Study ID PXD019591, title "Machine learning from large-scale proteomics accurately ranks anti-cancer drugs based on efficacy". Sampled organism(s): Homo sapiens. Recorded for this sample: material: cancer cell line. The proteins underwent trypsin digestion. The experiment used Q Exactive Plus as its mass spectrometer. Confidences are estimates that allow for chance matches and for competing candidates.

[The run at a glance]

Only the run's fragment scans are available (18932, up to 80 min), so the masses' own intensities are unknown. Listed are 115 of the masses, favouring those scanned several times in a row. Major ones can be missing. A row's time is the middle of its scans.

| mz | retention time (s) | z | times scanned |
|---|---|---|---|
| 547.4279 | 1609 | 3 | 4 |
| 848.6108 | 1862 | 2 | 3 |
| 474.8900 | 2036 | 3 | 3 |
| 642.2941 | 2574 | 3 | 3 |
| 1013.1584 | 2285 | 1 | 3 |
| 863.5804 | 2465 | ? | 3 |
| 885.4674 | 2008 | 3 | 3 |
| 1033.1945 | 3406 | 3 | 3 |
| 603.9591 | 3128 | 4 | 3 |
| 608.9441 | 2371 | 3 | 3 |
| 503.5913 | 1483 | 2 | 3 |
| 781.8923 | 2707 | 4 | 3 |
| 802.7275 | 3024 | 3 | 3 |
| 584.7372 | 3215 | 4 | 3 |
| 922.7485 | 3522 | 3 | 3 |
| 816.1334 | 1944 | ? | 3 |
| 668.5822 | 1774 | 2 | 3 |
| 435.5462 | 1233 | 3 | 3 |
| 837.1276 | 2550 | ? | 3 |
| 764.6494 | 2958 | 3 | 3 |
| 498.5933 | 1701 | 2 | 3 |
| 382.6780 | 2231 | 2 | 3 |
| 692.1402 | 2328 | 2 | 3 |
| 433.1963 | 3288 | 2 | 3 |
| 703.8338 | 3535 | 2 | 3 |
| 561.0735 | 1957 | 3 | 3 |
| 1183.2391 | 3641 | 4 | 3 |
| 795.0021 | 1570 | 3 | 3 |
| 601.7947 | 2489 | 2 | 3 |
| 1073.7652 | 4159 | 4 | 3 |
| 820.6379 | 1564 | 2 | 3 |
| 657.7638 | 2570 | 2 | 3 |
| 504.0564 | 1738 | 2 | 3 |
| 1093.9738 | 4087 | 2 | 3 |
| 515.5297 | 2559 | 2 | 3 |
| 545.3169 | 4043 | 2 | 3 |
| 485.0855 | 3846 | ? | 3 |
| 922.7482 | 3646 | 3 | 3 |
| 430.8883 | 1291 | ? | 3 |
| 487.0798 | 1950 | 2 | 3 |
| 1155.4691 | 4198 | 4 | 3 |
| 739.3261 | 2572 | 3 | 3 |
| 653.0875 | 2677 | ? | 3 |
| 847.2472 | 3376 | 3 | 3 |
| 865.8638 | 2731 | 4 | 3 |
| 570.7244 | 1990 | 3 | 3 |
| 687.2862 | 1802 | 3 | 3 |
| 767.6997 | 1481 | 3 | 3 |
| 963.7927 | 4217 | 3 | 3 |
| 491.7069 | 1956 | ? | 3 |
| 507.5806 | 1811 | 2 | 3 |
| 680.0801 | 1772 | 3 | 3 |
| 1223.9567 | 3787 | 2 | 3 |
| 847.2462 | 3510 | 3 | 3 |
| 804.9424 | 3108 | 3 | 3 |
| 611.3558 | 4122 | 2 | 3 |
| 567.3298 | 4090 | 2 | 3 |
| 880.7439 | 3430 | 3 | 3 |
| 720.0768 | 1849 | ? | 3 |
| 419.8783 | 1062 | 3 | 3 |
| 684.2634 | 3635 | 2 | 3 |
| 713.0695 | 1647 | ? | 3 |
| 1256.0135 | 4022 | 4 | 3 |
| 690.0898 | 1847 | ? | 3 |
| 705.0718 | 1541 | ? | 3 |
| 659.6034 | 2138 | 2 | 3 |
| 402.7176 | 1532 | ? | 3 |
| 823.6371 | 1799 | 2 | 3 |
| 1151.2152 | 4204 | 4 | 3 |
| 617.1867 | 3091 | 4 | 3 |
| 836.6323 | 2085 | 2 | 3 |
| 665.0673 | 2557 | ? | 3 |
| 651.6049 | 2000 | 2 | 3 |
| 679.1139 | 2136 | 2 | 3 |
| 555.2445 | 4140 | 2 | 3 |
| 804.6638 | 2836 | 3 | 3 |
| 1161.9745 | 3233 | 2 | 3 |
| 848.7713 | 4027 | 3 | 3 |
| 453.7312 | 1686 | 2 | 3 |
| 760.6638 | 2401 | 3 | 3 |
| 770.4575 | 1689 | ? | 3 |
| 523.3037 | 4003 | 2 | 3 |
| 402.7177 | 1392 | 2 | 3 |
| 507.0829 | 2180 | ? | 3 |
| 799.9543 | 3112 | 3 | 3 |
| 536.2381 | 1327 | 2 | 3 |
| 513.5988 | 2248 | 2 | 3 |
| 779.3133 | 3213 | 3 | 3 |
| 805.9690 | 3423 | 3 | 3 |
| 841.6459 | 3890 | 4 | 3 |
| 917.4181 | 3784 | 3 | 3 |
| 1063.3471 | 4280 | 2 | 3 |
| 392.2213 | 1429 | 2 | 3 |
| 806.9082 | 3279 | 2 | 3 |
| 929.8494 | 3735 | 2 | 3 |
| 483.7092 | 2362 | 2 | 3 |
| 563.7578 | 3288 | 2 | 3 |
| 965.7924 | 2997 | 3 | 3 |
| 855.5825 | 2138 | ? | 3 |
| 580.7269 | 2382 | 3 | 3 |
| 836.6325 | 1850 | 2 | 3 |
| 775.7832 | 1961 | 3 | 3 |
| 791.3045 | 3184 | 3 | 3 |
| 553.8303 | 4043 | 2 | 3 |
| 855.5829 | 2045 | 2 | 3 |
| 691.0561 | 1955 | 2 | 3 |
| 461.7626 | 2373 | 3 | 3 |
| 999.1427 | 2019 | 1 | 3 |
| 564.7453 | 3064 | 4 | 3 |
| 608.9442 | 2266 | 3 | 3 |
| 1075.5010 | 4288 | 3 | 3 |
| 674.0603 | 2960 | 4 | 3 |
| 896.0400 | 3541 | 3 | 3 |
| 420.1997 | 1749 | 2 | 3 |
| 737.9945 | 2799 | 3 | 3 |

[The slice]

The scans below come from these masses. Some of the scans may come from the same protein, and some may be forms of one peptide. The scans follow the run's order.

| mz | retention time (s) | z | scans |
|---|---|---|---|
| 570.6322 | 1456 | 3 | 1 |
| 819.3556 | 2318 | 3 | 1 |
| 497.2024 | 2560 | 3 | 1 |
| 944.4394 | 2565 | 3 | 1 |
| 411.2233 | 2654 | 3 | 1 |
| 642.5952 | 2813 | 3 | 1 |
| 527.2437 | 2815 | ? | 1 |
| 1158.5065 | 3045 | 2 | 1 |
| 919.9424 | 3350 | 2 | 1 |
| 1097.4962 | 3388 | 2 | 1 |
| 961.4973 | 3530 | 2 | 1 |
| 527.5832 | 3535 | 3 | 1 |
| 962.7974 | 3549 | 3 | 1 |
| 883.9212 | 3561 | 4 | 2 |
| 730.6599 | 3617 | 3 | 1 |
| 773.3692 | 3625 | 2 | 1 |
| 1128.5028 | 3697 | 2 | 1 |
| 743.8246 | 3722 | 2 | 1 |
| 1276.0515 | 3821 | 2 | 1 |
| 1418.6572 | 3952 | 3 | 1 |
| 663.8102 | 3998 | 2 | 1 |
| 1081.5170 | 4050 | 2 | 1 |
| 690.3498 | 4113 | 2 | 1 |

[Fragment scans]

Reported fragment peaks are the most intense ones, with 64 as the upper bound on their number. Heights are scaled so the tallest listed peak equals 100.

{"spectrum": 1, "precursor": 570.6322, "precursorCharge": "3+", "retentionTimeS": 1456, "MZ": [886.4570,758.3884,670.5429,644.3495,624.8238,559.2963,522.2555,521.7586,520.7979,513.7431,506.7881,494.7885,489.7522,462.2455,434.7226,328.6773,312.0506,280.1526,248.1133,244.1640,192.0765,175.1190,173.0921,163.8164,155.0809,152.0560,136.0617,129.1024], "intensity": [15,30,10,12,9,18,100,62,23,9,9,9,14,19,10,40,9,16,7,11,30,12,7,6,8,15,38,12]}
Fragment assignments:
y1 175.12
b2-H2O 248.11
b5²⁺ 280.15
b6²⁺ 328.68
b4 462.25
b5 559.30
y11²⁺ 624.82
y5 644.35
y6 758.39
y7 886.46
Suggested sequence: QHPVPPPAQNQNQVR
Conf.: 99%
Alternative assignments: none in contention

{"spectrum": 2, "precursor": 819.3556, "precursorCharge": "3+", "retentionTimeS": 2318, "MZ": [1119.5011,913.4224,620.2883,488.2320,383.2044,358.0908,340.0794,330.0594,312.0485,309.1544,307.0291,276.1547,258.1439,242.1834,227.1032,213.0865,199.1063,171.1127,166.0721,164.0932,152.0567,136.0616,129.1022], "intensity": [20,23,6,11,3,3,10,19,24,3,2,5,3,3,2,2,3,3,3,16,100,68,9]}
Fragment assignments:
y1-H2O 129.10
b2 242.18
y2-H2O 258.14
y2 276.15
y4 488.23
y12-H3PO4²⁺ 620.29
y9-H3PO4 913.42
b10 1119.50
Suggested sequence: LKETC(cam)VSGEDPTQGADLS(ph)PDEK
Conf.: 60%
Alternative assignments: none in contention

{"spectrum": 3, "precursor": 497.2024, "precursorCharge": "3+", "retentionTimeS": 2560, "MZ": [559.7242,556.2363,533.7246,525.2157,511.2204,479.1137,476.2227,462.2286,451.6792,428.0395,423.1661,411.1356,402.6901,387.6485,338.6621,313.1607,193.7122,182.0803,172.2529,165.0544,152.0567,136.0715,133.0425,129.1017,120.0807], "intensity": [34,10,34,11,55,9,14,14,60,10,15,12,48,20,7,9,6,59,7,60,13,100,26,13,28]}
Fragment assignments:
imm. F 120.08
imm. C(cam) 133.04
y1 182.08
b3-H3PO4 313.16
b6-H3PO4²⁺ 338.66
b6²⁺ 387.65
b8-H3PO4²⁺ 402.69
b3 411.14
b7²⁺ 423.17
b8²⁺ 451.68
b9-H3PO4²⁺ 476.22
b9²⁺ 525.22
b10-H3PO4²⁺ 556.24
Suggested sequence: SRS(ph)PHEAGFC(cam)VY
Conf.: 70%
Alternative assignments: S(ph)RSPHEAGFC(cam)VY 25%

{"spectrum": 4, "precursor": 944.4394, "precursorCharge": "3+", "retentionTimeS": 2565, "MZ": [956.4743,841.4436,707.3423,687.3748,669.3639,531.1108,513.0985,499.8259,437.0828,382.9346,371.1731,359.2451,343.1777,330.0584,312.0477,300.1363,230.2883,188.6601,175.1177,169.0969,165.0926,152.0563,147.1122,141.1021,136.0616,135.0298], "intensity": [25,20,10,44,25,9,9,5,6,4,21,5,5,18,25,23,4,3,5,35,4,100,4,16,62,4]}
Fragment assignments:
a2 141.10
b2 169.10
y1 175.12
b3 300.14
a4 343.18
b4 371.17
y7-H2O 669.36
y7 687.37
y9-H3PO4 841.44
y10-H3PO4 956.47
Suggested sequence: PAMAPGSSHLGAPASTTTAADAT(ph)PSGSLAR
Conf.: 80%
Alternative assignments: none in contention

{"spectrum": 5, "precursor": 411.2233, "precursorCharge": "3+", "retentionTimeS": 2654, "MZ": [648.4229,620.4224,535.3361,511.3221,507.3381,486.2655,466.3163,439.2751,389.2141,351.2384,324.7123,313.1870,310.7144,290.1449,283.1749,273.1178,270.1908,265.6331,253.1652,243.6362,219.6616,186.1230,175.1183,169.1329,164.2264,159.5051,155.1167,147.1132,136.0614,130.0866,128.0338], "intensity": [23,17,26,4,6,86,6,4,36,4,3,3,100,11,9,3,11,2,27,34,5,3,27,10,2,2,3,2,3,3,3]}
Fragment assignments:
y1 175.12
y4²⁺ 243.64
b2-NH3 253.17
b2 270.19
y2-NH3 273.12
y2 290.14
b6-H3PO4²⁺ 324.71
y3 389.21
b4 466.32
y4 486.27
b5-H3PO4 535.34
b6-H3PO4 648.42
Suggested sequence: IRPVS(ph)LPVDR
Conf.: 99%
Alternative assignments: none in contention

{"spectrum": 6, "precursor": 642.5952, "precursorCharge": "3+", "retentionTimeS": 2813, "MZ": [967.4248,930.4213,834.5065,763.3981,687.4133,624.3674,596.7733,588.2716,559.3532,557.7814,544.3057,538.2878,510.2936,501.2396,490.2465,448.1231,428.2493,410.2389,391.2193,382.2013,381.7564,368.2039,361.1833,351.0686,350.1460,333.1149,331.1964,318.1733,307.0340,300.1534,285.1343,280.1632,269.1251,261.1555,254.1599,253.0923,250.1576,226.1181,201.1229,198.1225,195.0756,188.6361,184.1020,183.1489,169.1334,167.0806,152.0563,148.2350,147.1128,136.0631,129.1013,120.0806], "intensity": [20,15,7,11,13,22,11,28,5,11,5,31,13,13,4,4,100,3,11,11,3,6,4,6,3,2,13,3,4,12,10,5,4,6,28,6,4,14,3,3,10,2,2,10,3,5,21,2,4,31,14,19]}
Fragment assignments:
imm. F 120.08
b2 254.16
b5²⁺ 318.17
y3 361.18
b6²⁺ 382.20
b3 391.22
b8-H3PO4²⁺ 490.25
y5-H3PO4 501.24
a4 510.29
b4 538.29
y6-H3PO4 588.27
b6 763.40
Suggested sequence: RPHFPQFS(ph)YSAS(ph)GRE
Conf.: 80%
Alternative assignments: RPHFPQFS(ph)YS(ph)ASGRE 10%

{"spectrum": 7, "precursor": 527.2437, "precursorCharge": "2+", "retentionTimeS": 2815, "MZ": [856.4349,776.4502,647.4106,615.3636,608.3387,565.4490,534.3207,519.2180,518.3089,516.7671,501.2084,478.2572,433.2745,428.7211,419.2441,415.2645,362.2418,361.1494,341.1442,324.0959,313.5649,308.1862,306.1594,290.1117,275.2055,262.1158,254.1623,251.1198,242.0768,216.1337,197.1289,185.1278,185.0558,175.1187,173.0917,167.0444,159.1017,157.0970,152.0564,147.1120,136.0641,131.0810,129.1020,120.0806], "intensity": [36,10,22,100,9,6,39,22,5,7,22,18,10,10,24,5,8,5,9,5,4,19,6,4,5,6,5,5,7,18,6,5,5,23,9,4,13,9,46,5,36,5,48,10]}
Fragment assignments:
a2 129.10
b2 157.10
y1 175.12
internal-PV 197.13
y2 306.16
y5²⁺ 308.19
b3 324.10
b4-H3PO4 341.14
y3 419.24
y8-H3PO4²⁺ 428.72
precursor-H3PO4²⁺ 478.26
y4 518.31
y5 615.36
y8-H3PO4 856.43
Suggested sequence: VGS(ph)DPVLMR
Conf.: 99%
Alternative assignments: none in contention

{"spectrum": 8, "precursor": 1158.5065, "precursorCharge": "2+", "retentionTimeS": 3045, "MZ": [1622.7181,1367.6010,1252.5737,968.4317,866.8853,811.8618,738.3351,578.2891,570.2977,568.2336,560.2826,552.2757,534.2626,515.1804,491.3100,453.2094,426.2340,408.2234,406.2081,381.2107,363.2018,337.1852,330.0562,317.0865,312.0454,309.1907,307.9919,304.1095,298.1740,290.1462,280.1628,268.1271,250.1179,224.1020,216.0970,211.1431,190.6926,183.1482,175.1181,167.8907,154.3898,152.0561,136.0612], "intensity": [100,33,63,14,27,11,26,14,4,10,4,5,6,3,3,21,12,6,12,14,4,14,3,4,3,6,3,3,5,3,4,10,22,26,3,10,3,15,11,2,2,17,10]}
Fragment assignments:
y1 175.12
internal-PL-CO 183.15
internal-PL 211.14
internal-SQ 216.10
b3-H3PO4 268.13
internal-PLS-H2O 280.16
y2 290.15
internal-PLS 298.17
b4-H3PO4 381.21
internal-PLSQ 426.23
y3 453.21
y4 568.23
y6 738.34
y15²⁺ 811.86
y16-H2O²⁺ 866.89
y8 968.43
y11 1252.57
y12 1367.60
y15 1622.72
Suggested sequence: S(ph)TPLSQPSAN(deam)GVQTEGLDYDR
Conf.: 90%
Alternative assignments: none in contention

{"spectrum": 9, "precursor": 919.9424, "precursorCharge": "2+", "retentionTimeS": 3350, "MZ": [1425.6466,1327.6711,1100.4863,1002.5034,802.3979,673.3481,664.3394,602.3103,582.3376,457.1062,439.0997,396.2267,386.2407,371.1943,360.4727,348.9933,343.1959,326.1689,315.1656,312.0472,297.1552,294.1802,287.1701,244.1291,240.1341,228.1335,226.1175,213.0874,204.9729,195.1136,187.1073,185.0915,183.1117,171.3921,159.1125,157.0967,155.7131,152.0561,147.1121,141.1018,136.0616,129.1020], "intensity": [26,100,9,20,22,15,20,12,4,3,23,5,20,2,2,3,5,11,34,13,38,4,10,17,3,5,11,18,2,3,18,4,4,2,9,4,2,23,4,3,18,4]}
Fragment assignments:
y1-H2O 129.10
y1 147.11
internal-VG 157.10
a2 159.11
internal-PD-CO 185.09
b2 187.11
internal-PD 213.09
internal-GAP 226.12
internal-VGA 228.13
internal-SVG 244.13
internal-SVGA 315.17
internal-PDL 326.17
b4 343.20
y4-H3PO4 386.24
b5-H2O 396.23
y6-H3PO4 602.31
y13-H3PO4²⁺ 664.34
y7-H3PO4 673.35
y8-H3PO4 802.40
y10-H3PO4 1002.50
y10 1100.49
y13-H3PO4 1327.67
y13 1425.65
Suggested sequence: VSVGAPDLSLEASEGS(ph)IK
Conf.: 80%
Alternative assignments: VSVGAPDLSLEAS(ph)EGSIK 15%

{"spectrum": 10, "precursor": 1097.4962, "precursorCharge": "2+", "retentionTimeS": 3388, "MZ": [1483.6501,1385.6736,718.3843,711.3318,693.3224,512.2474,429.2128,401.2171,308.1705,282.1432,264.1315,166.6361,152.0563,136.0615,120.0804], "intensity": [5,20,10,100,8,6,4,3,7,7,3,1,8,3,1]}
Fragment assignments:
imm. F 120.08
internal-PPS 282.14
b3 308.17
internal-PPSF 429.21
y6-H2O 693.32
y6 711.33
b7 718.38
b15-H3PO4 1385.67
b15 1483.65
Suggested sequence: LGHPEALSAGTGS(ph)PQPPSFTY
Conf.: 45%
Alternative assignments: LGHPEALS(ph)AGTGSPQPPSFTY 10%

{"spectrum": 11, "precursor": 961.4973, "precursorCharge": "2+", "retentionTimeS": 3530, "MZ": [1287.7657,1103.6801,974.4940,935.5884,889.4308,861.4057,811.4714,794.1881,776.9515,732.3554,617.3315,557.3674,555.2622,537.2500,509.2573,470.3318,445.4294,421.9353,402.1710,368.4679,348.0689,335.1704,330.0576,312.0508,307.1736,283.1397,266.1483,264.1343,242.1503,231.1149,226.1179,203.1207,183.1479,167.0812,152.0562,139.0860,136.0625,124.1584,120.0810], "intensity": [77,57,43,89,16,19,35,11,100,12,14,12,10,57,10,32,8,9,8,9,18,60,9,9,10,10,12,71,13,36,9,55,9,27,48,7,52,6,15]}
Fragment assignments:
internal-PPA 266.15
y4 470.33
b6-H3PO4 537.25
y5 557.37
y16²⁺ 776.95
y17-H3PO4²⁺ 811.47
b10-H3PO4 889.43
y9 935.59
y11 1103.68
y13 1287.77
Suggested sequence: MAS(ph)PPAPSPAPPAISPIIK
Conf.: 90%
Alternative assignments: none in contention

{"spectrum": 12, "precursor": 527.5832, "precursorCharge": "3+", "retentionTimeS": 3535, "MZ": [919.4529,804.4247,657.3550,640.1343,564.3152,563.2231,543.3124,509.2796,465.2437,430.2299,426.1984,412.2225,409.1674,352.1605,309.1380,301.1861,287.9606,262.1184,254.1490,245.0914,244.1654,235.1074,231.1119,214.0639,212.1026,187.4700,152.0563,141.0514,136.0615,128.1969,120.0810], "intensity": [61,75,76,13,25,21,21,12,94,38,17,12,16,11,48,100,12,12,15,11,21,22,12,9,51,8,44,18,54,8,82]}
Fragment assignments:
imm. F 120.08
internal-PN 212.10
y2 244.17
b3-H3PO4 254.15
internal-FN 262.12
y3 301.19
y4-H2O 412.22
internal-PNVD 426.20
y4 430.23
b5-H3PO4 465.24
y5 543.31
b5 563.22
b6-H3PO4 564.32
y6 657.36
y7 804.42
y8 919.45
Suggested sequence: IS(ph)APNVDFNLEGPK
Conf.: 99%
Alternative assignments: none in contention

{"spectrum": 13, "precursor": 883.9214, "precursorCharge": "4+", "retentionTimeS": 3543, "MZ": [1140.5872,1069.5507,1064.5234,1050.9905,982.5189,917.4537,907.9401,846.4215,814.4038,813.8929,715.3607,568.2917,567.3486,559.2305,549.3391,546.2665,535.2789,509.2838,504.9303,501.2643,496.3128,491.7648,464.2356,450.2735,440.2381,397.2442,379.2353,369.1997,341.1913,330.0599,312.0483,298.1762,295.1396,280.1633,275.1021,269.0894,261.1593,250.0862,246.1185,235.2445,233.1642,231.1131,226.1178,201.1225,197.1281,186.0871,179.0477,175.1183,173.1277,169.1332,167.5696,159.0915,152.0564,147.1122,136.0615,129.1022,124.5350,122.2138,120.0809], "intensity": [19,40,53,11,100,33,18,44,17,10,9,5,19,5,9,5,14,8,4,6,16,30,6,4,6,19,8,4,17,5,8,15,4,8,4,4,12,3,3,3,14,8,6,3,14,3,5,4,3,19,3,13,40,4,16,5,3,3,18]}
Fragment assignments: none made
Suggested sequence: no confident match

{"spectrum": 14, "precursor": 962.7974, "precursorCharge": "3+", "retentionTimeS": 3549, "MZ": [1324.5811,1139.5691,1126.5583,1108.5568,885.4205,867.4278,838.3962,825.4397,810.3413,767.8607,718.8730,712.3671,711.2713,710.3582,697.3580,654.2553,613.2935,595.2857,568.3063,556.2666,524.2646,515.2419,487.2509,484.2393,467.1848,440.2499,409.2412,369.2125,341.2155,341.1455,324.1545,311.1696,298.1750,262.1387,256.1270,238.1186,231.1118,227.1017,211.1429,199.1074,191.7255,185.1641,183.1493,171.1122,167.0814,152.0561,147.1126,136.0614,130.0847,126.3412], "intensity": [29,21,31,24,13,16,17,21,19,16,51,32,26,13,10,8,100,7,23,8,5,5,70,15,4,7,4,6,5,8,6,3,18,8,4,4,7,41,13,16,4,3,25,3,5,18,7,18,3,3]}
Fragment assignments:
y1-NH3 130.08
y1 147.11
b2-H2O 167.08
internal-LG 171.11
internal-PL-CO 183.15
internal-PE-CO 199.11
internal-PL 211.14
internal-PE 227.10
b3-H2O 238.12
b3 256.13
y2 262.14
internal-PLS 298.18
internal-PEP 324.15
internal-PQD 341.15
a4 341.22
b4 369.21
b5 440.25
internal-PLSGE 484.24
y4 487.25
y5-H3PO4 556.27
b6 568.31
y6-H3PO4 613.29
y5 654.26
b7 697.36
y6 711.27
y7-H3PO4 712.37
y14-H3PO4²⁺ 718.87
y14²⁺ 767.86
y7 810.34
y8-H3PO4 825.44
b9-H2O 867.43
b9 885.42
b12-H2O 1108.56
b12 1126.56
y11-H3PO4 1139.57
y12 1324.58
Suggested sequence: PSALAQETSLGAPEPLSGEQLVGS(ph)PQDK
Conf.: 99%
Alternative assignments: none in contention

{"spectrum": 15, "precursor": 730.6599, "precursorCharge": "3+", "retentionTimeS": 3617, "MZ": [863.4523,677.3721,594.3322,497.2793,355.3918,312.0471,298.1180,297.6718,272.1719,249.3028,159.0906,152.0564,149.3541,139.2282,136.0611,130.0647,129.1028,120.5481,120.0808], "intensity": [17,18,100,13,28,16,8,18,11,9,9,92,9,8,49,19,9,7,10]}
Fragment assignments:
imm. W 159.09
y2 272.17
y5²⁺ 297.67
b2-H2O 298.12
y4 497.28
y5 594.33
y6-H3PO4 677.37
y7-H3PO4 863.45
Suggested sequence: EWSLESSPAQNWT(ph)PPQPR
Conf.: 90%
Alternative assignments: none in contention

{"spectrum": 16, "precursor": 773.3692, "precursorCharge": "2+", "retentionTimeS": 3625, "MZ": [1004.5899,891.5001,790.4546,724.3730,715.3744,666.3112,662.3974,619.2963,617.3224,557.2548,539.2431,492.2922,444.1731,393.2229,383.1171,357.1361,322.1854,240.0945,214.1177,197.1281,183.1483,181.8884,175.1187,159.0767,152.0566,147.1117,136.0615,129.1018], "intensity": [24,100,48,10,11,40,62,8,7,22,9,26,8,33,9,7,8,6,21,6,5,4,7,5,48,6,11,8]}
Fragment assignments:
b2 159.08
y1 175.12
y2 322.19
b4-H2O 357.14
y3 393.22
b5-H3PO4 444.17
y4 492.29
b6-H3PO4 557.25
y6 662.40
precursor-H3PO4²⁺ 724.37
y7 790.45
y8 891.50
y9 1004.59
Suggested sequence: ASDTS(ph)LTQGIVAFR
Conf.: 50%
Alternative assignments: ASDT(ph)SLTQGIVAFR 45%

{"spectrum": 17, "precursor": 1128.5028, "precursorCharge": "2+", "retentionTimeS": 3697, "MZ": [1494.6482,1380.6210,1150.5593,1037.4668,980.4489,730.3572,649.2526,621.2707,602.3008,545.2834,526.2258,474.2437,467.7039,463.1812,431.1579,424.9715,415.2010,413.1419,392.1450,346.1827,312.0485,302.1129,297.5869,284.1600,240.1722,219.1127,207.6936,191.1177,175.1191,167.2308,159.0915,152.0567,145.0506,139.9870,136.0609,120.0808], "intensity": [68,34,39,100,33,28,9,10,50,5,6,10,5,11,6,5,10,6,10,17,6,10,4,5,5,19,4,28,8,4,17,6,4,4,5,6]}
Fragment assignments:
imm. F 120.08
imm. W 159.09
y1 175.12
a2 191.12
b2 219.11
internal-DW 302.11
y3 346.18
internal-FED 392.15
internal-EDW-H2O 413.14
internal-EDW 431.16
b4 463.18
y4 474.24
y5 545.28
y6 602.30
a5 621.27
b5 649.25
y7 730.36
y9 980.45
y10 1037.47
y11 1150.56
y13 1380.62
y14 1494.65
Suggested sequence: AFEDWLNDDLGSYQGAQGNR
Conf.: 99%
Alternative assignments: none in contention

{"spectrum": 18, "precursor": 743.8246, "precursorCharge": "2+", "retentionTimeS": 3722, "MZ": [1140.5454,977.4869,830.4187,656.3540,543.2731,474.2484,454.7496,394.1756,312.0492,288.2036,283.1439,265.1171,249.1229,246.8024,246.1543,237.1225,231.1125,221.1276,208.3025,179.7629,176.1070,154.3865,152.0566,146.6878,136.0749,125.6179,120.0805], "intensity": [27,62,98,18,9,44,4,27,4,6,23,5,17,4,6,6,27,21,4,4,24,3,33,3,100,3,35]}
Fragment assignments:
imm. F 120.08
imm. Y 136.07
a2 221.13
b2-H2O 231.11
internal-TY-CO 237.12
y2 246.15
b2 249.12
internal-TY 265.12
b3-H2O 394.18
y4 474.25
y5-H3PO4 543.27
y6-H3PO4 656.35
y8-H3PO4 830.42
y9-H3PO4 977.49
y10-H3PO4 1140.55
Suggested sequence: FTYFSSLS(ph)PMAR
Conf.: 90%
Alternative assignments: none in contention

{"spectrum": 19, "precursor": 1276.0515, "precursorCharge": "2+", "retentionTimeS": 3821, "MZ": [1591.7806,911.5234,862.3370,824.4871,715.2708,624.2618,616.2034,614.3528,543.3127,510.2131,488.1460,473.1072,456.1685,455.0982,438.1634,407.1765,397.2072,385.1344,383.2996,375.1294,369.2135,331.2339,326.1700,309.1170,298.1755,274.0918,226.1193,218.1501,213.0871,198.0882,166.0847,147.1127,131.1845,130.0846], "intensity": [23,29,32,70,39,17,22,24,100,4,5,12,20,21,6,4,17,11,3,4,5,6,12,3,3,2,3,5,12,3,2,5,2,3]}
Fragment assignments:
y1-NH3 130.08
y1 147.11
b3-H3PO4 198.09
internal-PD 213.09
y2 218.15
internal-SPL 298.18
internal-PDL 326.17
y3 331.23
internal-ASPL 369.21
internal-LAPD 397.21
internal-C(cam)VF 407.18
b5-H3PO4 456.17
y5 543.31
y6 614.35
b6-H3PO4 616.20
b7-H3PO4 715.27
y8 824.49
b8-H3PO4 862.34
y9 911.52
y15 1591.78
Suggested sequence: AGS(ph)EEC(cam)VFYTDETASPLAPDLAK
Conf.: 99%
Alternative assignments: none in contention

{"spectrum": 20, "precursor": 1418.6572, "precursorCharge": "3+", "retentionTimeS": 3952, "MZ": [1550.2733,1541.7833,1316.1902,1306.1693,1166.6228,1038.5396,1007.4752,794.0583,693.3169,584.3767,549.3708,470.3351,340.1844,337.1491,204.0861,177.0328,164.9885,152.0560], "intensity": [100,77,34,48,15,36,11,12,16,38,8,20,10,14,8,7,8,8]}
Fragment assignments: none made
Suggested sequence: unassigned

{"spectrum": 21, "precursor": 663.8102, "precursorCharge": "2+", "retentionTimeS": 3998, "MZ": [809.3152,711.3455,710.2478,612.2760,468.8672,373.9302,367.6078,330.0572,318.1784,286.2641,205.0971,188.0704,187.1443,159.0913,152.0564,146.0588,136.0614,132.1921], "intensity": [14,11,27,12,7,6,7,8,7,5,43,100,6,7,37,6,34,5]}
Fragment assignments:
imm. W 159.09
y1 205.10
y2 318.18
b5-H3PO4 612.28
b5 710.25
b6-H3PO4 711.35
b6 809.32
Suggested sequence: VYT(ph)HEVVTLW
Conf.: 85%
Alternative assignments: none in contention

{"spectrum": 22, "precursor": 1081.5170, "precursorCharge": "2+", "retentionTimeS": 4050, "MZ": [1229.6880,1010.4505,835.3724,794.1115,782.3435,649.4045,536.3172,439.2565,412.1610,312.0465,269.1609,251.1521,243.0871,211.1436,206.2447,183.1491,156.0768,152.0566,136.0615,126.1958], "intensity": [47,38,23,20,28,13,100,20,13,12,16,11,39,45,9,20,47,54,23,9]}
Fragment assignments:
y1 156.08
internal-PL-CO 183.15
internal-PL 211.14
y2-H2O 251.15
y2 269.16
b7-H3PO4 412.16
y5 536.32
y6 649.40
b12-H3PO4 835.37
y12 1229.69
Suggested sequence: GGGGGGS(ph)PGPTAGPEPLSLPGILH
Conf.: 85%
Alternative assignments: none in contention

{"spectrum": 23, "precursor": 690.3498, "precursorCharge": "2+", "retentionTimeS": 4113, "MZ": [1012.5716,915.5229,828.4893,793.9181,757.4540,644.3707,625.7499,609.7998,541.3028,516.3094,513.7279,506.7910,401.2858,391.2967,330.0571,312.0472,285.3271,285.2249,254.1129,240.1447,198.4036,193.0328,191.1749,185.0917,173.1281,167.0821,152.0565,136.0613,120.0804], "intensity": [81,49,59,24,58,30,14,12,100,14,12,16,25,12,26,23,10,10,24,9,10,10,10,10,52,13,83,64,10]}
Fragment assignments:
internal-PS-H2O 167.08
a2 173.13
internal-PS 185.09
y3 401.29
y9²⁺ 506.79
y4 516.31
y10-H3PO4²⁺ 541.30
y5 644.37
y6 757.45
y7 828.49
y8 915.52
y9 1012.57
Suggested sequence: SIS(ph)PSALQDLLR
Conf.: 95%
Alternative assignments: none in contention

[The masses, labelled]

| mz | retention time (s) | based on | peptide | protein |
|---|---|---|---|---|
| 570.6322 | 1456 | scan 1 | QHPVPPPAQNQNQVR | ZYX |
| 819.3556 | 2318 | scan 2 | LKETC(cam)VSGEDPTQGADLS(ph)PDEK (uncertain) | AKAP12, if the peptide is right |
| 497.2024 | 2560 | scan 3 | SRS(ph)PHEAGFC(cam)VY (site uncertain) | RBM12 |
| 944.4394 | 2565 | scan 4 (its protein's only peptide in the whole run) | PAMAPGSSHLGAPASTTTAADAT(ph)PSGSLAR (uncertain) | CORO1B, if the peptide is right (rests on one peptide) |
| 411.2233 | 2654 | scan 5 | IRPVS(ph)LPVDR | ARHGAP29 |
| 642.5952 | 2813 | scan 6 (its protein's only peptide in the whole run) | RPHFPQFS(ph)YSAS(ph)GRE (site uncertain) | AKT3 (rests on one peptide) |
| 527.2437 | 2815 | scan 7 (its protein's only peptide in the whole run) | VGS(ph)DPVLMR | CBLB (rests on one peptide) |
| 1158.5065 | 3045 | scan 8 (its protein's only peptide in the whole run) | S(ph)TPLSQPSAN(deam)GVQTEGLDYDR | ENAH (rests on one peptide) |
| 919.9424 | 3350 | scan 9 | VSVGAPDLSLEASEGS(ph)IK (site uncertain) | AHNAK |
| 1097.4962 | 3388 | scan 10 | LGHPEALSAGTGS(ph)PQPPSFTY (only a guess) | ZYX, if the peptide is right |
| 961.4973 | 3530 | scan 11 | MAS(ph)PPAPSPAPPAISPIIK | CDC42EP1 |
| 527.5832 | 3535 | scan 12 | IS(ph)APNVDFNLEGPK | AHNAK |
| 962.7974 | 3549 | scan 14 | PSALAQETSLGAPEPLSGEQLVGS(ph)PQDK | ERCC6L |
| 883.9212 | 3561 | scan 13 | not assigned | - |
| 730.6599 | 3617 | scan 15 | EWSLESSPAQNWT(ph)PPQPR | ARFGAP1 |
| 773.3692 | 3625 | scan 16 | ASDTS(ph)LTQGIVAFR (site uncertain) | SIK2 |
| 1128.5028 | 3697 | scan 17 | AFEDWLNDDLGSYQGAQGNR | ARFGAP1 |
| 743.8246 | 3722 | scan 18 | FTYFSSLS(ph)PMAR | C1orf198 |
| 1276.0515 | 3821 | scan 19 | AGS(ph)EEC(cam)VFYTDETASPLAPDLAK | MTSS2 |
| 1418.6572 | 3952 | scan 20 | not assigned | - |
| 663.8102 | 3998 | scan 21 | VYT(ph)HEVVTLW | CDK1 |
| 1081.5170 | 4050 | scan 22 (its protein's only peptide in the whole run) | GGGGGGS(ph)PGPTAGPEPLSLPGILH | STRN4 (rests on one peptide) |
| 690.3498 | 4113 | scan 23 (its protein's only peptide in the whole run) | SIS(ph)PSALQDLLR | CREBBP (rests on one peptide) |

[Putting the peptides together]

- Scans 9 and 12: 2 peptides of Neuroblast differentiation-associated protein AHNAK (AHNAK, Q09666). These scans cover residues 5385-5402 and 5447-5460 of its 5890 residues.
- Scans 15 and 17: 2 peptides of ADP-ribosylation factor GTPase-activating protein 1 (ARFGAP1, Q8N6T3). These scans cover residues 123-140 and 163-182 of its 406 residues.